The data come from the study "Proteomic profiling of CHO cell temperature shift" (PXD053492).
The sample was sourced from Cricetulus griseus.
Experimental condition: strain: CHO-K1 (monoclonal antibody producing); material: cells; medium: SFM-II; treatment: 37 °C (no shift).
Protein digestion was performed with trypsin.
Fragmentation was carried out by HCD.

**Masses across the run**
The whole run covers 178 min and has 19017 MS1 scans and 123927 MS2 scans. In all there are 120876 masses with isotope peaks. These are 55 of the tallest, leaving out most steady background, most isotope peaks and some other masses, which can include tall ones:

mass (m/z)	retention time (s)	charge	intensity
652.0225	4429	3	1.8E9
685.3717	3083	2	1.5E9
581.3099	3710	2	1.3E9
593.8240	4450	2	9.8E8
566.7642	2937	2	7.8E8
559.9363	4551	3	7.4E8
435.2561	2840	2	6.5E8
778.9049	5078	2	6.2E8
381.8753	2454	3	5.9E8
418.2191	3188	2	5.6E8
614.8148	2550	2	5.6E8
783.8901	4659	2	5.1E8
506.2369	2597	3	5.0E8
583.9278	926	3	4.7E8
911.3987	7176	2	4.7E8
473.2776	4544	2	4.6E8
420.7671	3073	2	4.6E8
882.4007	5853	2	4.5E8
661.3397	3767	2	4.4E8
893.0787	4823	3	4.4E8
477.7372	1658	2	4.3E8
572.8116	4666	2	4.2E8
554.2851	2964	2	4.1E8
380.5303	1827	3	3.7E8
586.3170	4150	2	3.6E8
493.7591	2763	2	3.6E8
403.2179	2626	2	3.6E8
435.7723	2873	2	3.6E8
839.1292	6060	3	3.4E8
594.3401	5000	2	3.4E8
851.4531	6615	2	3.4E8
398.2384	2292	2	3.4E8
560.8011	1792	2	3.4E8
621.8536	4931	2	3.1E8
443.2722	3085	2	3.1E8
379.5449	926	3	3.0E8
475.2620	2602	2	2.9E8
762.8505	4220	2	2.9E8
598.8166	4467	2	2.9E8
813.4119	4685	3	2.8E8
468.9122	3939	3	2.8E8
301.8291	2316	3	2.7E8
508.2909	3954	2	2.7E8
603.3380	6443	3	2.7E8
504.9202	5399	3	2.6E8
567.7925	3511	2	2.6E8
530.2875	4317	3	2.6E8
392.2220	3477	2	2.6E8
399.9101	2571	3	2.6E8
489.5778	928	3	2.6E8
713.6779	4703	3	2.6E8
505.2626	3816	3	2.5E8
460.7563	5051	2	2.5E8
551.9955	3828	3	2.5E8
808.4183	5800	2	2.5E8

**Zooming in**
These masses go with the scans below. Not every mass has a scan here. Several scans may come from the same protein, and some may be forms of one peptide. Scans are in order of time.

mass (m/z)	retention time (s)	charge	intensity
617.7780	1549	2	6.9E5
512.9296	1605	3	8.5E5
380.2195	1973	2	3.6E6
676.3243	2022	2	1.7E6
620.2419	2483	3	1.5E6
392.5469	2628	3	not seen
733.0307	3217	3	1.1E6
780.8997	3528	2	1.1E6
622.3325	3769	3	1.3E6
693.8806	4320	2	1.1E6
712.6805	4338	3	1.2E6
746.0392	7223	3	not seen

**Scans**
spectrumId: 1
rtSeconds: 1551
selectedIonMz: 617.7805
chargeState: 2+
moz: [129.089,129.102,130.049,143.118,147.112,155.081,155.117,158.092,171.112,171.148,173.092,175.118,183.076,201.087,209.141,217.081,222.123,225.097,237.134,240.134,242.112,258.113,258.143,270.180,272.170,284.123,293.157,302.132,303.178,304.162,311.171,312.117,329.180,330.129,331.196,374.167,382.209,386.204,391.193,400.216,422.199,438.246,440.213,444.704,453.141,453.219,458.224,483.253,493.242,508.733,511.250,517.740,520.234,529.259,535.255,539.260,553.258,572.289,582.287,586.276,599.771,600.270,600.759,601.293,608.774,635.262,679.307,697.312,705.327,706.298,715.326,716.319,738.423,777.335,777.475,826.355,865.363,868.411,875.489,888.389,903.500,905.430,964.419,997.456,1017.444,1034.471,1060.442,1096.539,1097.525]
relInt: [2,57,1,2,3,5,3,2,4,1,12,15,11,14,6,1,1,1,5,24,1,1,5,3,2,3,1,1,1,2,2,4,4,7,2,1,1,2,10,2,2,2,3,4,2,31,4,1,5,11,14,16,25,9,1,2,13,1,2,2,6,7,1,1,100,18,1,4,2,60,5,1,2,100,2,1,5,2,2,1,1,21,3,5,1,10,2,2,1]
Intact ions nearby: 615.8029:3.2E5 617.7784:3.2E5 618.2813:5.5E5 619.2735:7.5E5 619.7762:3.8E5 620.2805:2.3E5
Peak identities:
ion	m/z
y1	175.118
y2	304.162
y3	391.193
y4	520.234
y7	905.430
y7++	453.219
y8	1034.471
y8++	517.740
y9++	553.258
b2	201.087
b3	330.129
b6	715.326
b9	1060.442
y1-NH3	158.092
y3-NH3	374.167
y7-NH3	888.389
y7-NH3++	444.704
y8-NH3	1017.444
y8-H2O++	508.733
b2-H2O	183.076
b3-H2O	312.117
b6-H2O	697.312
b7-H2O	826.355
a2	173.092
a3	302.132
precursor-H2O++	608.774
internal ES	217.081
Candidates:
1) EAERTQESER - 0.70
2) EARETQESER - 0.05
3) none of these - 0.25

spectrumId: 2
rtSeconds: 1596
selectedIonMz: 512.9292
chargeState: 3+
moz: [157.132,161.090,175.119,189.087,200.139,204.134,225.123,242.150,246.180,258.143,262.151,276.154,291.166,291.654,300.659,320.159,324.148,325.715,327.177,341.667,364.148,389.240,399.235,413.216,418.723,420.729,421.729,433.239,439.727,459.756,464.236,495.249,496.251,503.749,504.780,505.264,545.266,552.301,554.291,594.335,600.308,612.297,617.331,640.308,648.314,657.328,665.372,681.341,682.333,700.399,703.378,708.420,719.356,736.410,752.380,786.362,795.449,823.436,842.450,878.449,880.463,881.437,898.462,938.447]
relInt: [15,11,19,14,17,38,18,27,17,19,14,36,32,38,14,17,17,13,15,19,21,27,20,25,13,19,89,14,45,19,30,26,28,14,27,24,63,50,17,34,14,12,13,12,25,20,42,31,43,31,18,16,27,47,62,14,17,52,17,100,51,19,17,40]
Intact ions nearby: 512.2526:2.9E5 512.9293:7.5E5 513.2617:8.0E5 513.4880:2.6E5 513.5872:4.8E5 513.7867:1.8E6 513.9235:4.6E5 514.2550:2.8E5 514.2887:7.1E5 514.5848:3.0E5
Peak identities:
ion	m/z
y1	175.119
y5	545.266
y6	682.333
y6++	341.667
y8	878.449
y8++	439.727
y9++	503.749
y12++	648.314
b2	242.150
y9-NH3++	495.249
b2-NH3	225.123
Candidates:
1) LQSTTQPVHPESGR - 0.99
Source protein: Thyroid hormone receptor interactor 11 (Trip11, A0A8C2LRS5)
Probable co-eluting peptide: KAAQNSGEAEYIEK/3 at m/z 513.25, with b2 200.139, y2 276.154, y3 389.240, b4 399.235, y4 552.301, b6 600.308, b7 657.328, y5 681.341, y6 752.380, y8 938.447

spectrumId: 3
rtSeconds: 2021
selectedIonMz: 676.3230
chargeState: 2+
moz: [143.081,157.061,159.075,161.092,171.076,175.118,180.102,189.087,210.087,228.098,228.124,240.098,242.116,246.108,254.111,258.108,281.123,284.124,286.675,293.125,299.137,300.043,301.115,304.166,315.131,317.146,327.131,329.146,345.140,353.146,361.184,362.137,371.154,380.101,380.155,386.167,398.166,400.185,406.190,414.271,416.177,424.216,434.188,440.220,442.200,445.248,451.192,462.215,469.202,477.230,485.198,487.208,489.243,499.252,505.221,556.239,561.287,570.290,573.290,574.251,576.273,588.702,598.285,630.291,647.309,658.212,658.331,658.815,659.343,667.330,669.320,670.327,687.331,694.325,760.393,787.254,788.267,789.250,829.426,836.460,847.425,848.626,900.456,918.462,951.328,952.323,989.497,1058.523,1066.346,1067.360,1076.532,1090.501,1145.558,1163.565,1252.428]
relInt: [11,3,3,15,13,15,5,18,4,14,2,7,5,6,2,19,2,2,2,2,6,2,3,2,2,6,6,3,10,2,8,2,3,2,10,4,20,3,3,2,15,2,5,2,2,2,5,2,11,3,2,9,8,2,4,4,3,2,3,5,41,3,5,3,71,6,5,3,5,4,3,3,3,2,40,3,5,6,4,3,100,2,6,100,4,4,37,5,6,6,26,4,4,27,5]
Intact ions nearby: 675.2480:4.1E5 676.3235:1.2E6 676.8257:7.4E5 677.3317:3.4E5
Peak identities:
ion	m/z
y1	175.118
y3	361.184
y4	489.243
y5	576.273
y6	647.309
y7	760.393
y8	847.425
y8++	424.216
y9	918.462
y10	989.497
y11	1076.532
y12	1163.565
b2	189.087
b5	434.188
b6	505.221
y9-H2O	900.456
y11-H2O	1058.523
y12-H2O	1145.558
b2-H2O	171.076
b3-H2O	258.108
b4-H2O	345.140
b5-H2O	416.177
b7-H2O	574.251
b8-H2O	687.331
a2	161.092
a5	406.190
a6	477.230
internal AA	143.081
internal SA	159.075
internal SSA-H2O	228.098
internal SSA	246.108
internal QGE	315.131
internal SSAA	317.146
Candidates:
1) STSSAASLASQGER - 0.99
Source protein: Centrosomal protein of 170 kDa (I79_005983, G3H6L8)

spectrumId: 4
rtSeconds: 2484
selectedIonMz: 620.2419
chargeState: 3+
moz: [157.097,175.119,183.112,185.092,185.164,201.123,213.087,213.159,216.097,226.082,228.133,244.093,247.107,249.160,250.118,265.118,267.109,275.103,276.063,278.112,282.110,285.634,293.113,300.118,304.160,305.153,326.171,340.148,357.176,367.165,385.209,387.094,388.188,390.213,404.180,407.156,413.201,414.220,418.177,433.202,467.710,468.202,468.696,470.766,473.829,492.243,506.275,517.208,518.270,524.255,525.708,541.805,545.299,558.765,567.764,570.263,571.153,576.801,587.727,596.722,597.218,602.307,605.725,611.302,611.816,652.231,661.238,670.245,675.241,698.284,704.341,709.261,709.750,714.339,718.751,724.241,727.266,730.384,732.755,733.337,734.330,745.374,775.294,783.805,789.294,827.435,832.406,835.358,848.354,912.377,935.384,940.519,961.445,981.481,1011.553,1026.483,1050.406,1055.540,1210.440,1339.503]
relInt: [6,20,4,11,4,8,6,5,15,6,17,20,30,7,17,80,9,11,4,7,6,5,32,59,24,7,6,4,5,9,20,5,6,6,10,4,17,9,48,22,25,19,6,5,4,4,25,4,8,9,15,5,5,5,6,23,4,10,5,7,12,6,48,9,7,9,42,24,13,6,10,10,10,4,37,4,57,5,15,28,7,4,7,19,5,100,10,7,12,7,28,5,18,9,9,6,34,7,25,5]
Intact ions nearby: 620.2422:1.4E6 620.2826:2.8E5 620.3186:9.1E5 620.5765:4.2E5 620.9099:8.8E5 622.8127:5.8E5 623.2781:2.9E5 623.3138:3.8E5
Peak identities:
ion	m/z
y1	175.119
y2	304.160
y3	433.202
y4	570.263
y4++	285.634
y5++	367.165
y6	848.354
y7	935.384
y7++	468.202
y8	1050.406
y8++	525.708
y9	1210.440
y9++	605.725
y10++	670.245
y11++	727.266
y12++	783.805
b2	293.113
y9-H2O++	596.722
y9-NH3++	597.218
y10-H2O++	661.238
y11-NH3++	718.751
y12-NH3++	775.294
b2-H2O	275.103
b3-H2O	388.188
a2	265.118
internal NE-CO	216.097
internal NE-H2O	226.082
internal IN	228.133
internal NE	244.093
internal HE	267.109
internal C(+57.02)D	276.063
internal INE	357.176
internal INEC(+57.02)	517.208
Candidates:
1) EYINEC(+57.02)DSDYHEER - 0.99
Source protein: ubiquitinyl hydrolase 1 (Usp9x, A0A8C2MVQ0)
Probable co-eluting peptide: SPDLPNAAQAQK/2 at m/z 620.32, with b2 185.092, b3 300.118, b4 413.201, y5 545.299, y7 730.384, y8 827.435, y9 940.519, y10 1055.540

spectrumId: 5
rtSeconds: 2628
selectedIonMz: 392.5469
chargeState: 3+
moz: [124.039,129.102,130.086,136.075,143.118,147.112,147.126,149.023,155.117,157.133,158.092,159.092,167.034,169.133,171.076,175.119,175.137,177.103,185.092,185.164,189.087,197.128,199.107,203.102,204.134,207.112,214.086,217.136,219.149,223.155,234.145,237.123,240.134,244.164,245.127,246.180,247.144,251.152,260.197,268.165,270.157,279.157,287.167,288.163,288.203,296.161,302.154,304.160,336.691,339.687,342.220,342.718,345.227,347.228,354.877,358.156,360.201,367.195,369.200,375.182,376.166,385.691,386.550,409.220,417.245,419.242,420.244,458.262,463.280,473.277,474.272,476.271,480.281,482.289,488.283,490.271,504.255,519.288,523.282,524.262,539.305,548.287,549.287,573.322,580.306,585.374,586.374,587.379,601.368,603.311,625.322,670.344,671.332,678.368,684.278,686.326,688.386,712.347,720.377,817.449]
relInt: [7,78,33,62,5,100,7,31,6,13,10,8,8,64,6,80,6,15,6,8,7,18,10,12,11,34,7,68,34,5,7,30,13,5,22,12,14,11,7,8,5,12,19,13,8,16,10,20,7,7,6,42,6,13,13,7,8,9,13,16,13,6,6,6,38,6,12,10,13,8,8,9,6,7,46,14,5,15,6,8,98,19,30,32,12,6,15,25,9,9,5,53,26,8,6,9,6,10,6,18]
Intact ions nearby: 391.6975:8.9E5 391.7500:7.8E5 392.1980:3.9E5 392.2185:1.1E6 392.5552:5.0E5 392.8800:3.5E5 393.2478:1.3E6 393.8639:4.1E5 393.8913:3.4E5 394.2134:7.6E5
Peak identities:
ion	m/z
y1	147.112
y2	260.197
y3	347.228
y4	476.271
y5	573.322
y5++	287.167
y7	817.449
y7++	409.220
y8++	473.277
b5	603.311
y1-H2O	129.102
y1-NH3	130.086
y4-H2O	458.262
a2	203.102
precursor-H2O+++	386.550
Candidates:
1) TEKPFPESLK - 0.99
Source protein: Histone-lysine N-methyltransferase NSD2 (Nsd2, A0A8C2QEJ5)

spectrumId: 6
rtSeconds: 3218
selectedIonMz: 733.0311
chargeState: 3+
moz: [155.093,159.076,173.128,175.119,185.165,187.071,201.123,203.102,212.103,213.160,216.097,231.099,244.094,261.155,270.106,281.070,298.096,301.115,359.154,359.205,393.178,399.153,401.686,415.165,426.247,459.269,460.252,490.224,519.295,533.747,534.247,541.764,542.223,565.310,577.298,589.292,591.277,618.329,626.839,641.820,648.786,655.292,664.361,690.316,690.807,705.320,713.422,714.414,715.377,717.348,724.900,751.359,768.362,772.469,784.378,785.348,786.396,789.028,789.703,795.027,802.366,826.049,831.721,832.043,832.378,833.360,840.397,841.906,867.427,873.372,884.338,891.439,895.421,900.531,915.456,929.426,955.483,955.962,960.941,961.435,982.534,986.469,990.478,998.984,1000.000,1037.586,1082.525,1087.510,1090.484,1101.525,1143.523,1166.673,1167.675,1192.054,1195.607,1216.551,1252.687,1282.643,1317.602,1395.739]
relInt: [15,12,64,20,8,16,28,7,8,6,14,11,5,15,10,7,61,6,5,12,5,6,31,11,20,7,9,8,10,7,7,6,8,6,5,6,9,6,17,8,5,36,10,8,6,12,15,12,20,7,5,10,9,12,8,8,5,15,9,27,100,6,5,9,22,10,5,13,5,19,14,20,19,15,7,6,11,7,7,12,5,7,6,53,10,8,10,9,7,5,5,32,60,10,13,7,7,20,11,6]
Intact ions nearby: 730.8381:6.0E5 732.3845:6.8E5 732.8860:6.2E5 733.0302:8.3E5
Peak identities:
ion	m/z
y2	261.155
y5	490.224
y6	591.277
y7	705.320
y8	802.366
y8++	401.686
y9	915.456
y11	1101.525
y16++	841.906
y17++	891.439
y18++	955.483
y19++	998.984
b2	201.123
b7	786.396
b9	982.534
b11++	577.298
b12	1282.643
b12++	641.820
b13	1395.739
y3-NH3	359.154
y8-NH3	785.348
y8-NH3++	393.178
y19-NH3++	990.478
a2	173.128
internal TGG	216.097
internal NGE	301.115
internal PNTGGD	542.223
Candidates:
1) SLSQVDRPVNGEIPNTGGDNK - 0.99
Source protein: Centrosomal protein of 170 kDa (I79_005983, G3H6L8)

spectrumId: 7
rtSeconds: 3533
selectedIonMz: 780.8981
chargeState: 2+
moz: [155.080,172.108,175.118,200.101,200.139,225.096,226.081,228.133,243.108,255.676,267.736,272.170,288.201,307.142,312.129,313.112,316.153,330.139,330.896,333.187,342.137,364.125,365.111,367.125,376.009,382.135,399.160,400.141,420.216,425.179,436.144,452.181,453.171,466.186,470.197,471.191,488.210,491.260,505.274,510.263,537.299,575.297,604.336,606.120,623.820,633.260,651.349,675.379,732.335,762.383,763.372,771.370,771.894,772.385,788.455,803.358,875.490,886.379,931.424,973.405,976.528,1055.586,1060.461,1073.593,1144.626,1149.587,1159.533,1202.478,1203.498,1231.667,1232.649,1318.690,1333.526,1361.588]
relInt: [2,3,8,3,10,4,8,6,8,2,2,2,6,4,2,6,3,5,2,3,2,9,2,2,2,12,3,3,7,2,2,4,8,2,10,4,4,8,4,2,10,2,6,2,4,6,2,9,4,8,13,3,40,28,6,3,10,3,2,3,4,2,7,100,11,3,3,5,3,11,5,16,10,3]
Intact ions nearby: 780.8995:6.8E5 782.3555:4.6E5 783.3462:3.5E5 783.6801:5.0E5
Peak identities:
ion	m/z
y1	175.118
y3	333.187
y4	420.216
y5	491.260
y6	604.336
y7	675.379
y8	788.455
y9	875.490
y10	976.528
y11	1073.593
y11++	537.299
y12	1144.626
y13	1231.667
y14	1318.690
b2	243.108
b3	330.139
b5	488.210
y11-H2O	1055.586
y14-NH3++	651.349
b2-H2O	225.096
b2-NH3	226.081
b3-H2O	312.129
b3-NH3	313.112
b4-H2O	399.160
b4-NH3	400.141
b5-H2O	470.197
b5-NH3	471.191
precursor-H2O++	771.894
precursor-NH3++	772.385
Candidates:
1) QNSSAPTSLALASASR - 0.99
Source protein: Centrosomal protein of 170 kDa (I79_005983, G3H6L8)

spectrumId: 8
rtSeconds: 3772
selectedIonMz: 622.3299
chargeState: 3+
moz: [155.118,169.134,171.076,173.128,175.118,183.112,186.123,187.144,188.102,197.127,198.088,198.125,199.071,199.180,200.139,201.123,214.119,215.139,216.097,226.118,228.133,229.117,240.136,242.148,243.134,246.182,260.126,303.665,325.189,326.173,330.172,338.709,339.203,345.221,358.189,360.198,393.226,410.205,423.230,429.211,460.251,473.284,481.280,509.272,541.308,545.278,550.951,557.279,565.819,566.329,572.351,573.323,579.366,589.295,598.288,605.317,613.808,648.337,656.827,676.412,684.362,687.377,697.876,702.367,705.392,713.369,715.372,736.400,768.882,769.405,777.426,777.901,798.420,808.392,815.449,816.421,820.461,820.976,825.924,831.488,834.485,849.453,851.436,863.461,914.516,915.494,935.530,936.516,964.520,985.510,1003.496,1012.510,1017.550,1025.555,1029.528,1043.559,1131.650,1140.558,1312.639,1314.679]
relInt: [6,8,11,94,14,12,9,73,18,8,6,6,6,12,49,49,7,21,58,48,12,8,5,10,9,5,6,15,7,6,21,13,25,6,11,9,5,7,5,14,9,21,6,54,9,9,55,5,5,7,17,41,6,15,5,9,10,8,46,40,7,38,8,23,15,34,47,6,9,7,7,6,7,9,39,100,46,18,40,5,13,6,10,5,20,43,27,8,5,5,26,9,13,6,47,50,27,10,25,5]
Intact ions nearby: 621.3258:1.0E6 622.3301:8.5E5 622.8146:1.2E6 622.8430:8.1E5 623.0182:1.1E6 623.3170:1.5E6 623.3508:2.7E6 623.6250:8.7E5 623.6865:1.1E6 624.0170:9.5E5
Peak identities:
ion	m/z
y1	175.118
y6	715.372
y6++	358.189
y11	1312.639
y11++	656.827
y12++	713.369
y14++	825.924
y14+++	550.951
b2	215.139
y13-NH3++	768.882
b2-H2O	197.127
a2	187.144
Candidates:
1) TLPQLPNEEKPLENSR - 0.90
Source protein: Centrosomal protein of 170 kDa (I79_005983, G3H6L8)
Probable co-eluting peptide: NLPPSGAVPVTGTPPHVVK/3 at m/z 623.01, with b2 228.133, y2 246.182, b3 325.189, b5 509.272, y6 676.412, b8 736.400, y8 834.485, y9 935.530, y11 1131.650

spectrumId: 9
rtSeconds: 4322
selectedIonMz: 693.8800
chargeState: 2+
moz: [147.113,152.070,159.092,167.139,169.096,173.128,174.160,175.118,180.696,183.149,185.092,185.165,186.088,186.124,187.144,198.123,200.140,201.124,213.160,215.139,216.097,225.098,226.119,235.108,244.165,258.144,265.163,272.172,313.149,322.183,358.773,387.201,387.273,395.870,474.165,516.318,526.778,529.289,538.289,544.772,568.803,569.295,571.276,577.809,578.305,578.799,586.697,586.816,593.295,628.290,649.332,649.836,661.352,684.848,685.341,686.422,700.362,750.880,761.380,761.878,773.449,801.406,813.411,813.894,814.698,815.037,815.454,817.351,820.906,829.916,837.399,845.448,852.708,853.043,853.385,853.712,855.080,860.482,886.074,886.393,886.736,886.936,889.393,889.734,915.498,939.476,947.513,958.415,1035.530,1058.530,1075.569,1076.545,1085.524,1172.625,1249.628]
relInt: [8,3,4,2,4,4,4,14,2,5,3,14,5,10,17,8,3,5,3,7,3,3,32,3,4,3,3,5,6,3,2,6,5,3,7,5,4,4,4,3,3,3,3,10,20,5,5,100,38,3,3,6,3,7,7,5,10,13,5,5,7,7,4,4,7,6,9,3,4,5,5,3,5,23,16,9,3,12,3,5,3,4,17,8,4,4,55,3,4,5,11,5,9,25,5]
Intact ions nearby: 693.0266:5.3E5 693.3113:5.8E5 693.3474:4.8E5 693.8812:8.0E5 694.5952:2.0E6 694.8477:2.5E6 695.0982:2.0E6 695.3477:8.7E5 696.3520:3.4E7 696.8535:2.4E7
Peak identities:
ion	m/z
y1	175.118
y3	387.273
y4	516.318
y6	686.422
y7	773.449
y8	860.482
y9	947.513
y10	1075.569
y10++	538.289
y11	1172.625
y11++	586.816
b2	215.139
y10-H2O++	529.289
y11-H2O++	577.809
y11-NH3++	578.305
a2	187.144
internal SVA	258.144
internal PQS	313.149
Candidates:
1) TLPQSSSVAEVLR - 0.99
Source protein: Thyroid hormone receptor interactor 11 (Trip11, A0A8C2LRS5)

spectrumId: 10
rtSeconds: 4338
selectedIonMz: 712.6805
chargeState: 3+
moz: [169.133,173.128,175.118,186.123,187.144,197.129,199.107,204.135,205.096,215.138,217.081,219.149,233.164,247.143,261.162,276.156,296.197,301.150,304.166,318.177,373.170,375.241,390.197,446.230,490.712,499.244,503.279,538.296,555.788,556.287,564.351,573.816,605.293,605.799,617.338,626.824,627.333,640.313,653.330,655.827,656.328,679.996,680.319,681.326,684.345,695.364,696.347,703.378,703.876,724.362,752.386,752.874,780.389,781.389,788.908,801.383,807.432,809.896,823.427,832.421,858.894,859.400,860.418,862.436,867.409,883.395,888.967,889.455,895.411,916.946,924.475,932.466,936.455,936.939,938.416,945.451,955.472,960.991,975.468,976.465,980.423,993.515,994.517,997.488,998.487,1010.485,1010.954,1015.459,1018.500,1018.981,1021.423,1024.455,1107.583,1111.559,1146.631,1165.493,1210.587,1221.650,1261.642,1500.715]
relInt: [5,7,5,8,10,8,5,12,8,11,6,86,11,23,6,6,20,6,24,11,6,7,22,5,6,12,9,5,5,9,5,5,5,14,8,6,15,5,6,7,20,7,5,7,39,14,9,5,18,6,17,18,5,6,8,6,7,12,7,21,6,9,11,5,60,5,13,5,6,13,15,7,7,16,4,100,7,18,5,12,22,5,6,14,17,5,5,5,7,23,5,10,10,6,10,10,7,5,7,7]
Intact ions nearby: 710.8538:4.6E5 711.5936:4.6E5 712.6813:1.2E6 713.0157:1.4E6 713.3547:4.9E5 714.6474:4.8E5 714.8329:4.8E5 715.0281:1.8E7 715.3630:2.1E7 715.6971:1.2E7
Peak identities:
ion	m/z
y2	276.156
y3	390.197
y4	503.279
y9	1146.631
y9++	573.816
y10	1261.642
y11++	695.364
y12++	752.386
y13++	809.896
y14++	867.409
y15++	916.946
y16++	945.451
y17++	1018.981
b2	247.143
b3	304.166
y3-NH3	373.170
y13-NH3++	801.383
y14-NH3++	858.894
y16-H2O++	936.455
y16-NH3++	936.939
y17-NH3++	1010.485
a2	219.149
internal FG	205.096
y14-NH3++ isotope	859.400
Candidates:
1) VFGVDDNQDYNRPIINEK - 0.99
Source protein: Centrosomal protein of 170 kDa (I79_005983, G3H6L8)

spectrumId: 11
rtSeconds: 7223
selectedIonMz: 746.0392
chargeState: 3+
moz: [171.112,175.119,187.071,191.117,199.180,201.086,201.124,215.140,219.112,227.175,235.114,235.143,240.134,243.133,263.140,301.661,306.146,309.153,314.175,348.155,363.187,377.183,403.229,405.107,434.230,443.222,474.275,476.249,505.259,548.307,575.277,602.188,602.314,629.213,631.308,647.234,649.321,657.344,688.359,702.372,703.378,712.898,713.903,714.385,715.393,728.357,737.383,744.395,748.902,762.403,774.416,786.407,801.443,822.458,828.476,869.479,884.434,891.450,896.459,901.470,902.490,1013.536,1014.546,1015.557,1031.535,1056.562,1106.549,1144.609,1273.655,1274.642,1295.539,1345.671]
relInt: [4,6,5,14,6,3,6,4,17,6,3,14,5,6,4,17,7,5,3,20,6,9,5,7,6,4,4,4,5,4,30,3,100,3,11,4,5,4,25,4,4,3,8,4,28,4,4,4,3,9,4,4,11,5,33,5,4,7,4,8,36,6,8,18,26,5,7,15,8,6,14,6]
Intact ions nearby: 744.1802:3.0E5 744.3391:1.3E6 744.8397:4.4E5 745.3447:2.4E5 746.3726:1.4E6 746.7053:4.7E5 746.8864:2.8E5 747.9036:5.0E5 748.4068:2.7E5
Peak identities:
ion	m/z
y3	363.187
y4	434.230
y5	505.259
y6	602.314
y6++	301.661
y7	715.393
y8	828.476
y12	1274.642
y13	1345.671
b2	263.140
b6	649.321
b7	762.403
b8	891.450
b12	1295.539
b6-H2O	631.308
b7-H2O	744.395
a2	235.143
internal PAA	240.134
internal ADCD	405.107
Candidates:
1) VYEGSILEADCDILIPAASEK - 0.99
Source protein: Glutamate dehydrogenase 1, mitochondrial (Glud1, A0A8C2MML4)

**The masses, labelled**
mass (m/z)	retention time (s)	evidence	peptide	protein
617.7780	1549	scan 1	EAERTQESER (uncertain)	-
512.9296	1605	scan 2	LQSTTQPVHPESGR	Trip11
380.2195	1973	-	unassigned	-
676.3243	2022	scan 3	STSSAASLASQGER	Centrosomal protein of 170 kDa (G3H6L8)
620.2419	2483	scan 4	EYINEC(+57.02)DSDYHEER	Usp9x
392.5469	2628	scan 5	TEKPFPESLK	Nsd2
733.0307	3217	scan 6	SLSQVDRPVNGEIPNTGGDNK	Centrosomal protein of 170 kDa (G3H6L8)
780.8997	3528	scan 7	QNSSAPTSLALASASR	Centrosomal protein of 170 kDa (G3H6L8)
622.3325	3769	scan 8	TLPQLPNEEKPLENSR	Centrosomal protein of 170 kDa (G3H6L8)
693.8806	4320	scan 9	TLPQSSSVAEVLR	Trip11
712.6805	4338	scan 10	VFGVDDNQDYNRPIINEK	Centrosomal protein of 170 kDa (G3H6L8)
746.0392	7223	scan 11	VYEGSILEADCDILIPAASEK	Glud1

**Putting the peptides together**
- Scans 2 and 9: 2 peptides of Thyroid hormone receptor interactor 11 (Trip11, A0A8C2LRS5). These scans cover residues 124-137 and 375-387 of its 1977 residues.
- Scans 3, 6, 7, 8 and 10: 5 peptides of Centrosomal protein of 170 kDa (I79_005983, G3H6L8). These scans cover residues 582-599, 684-697, 701-716, 754-774 and 914-929 of its 1638 residues.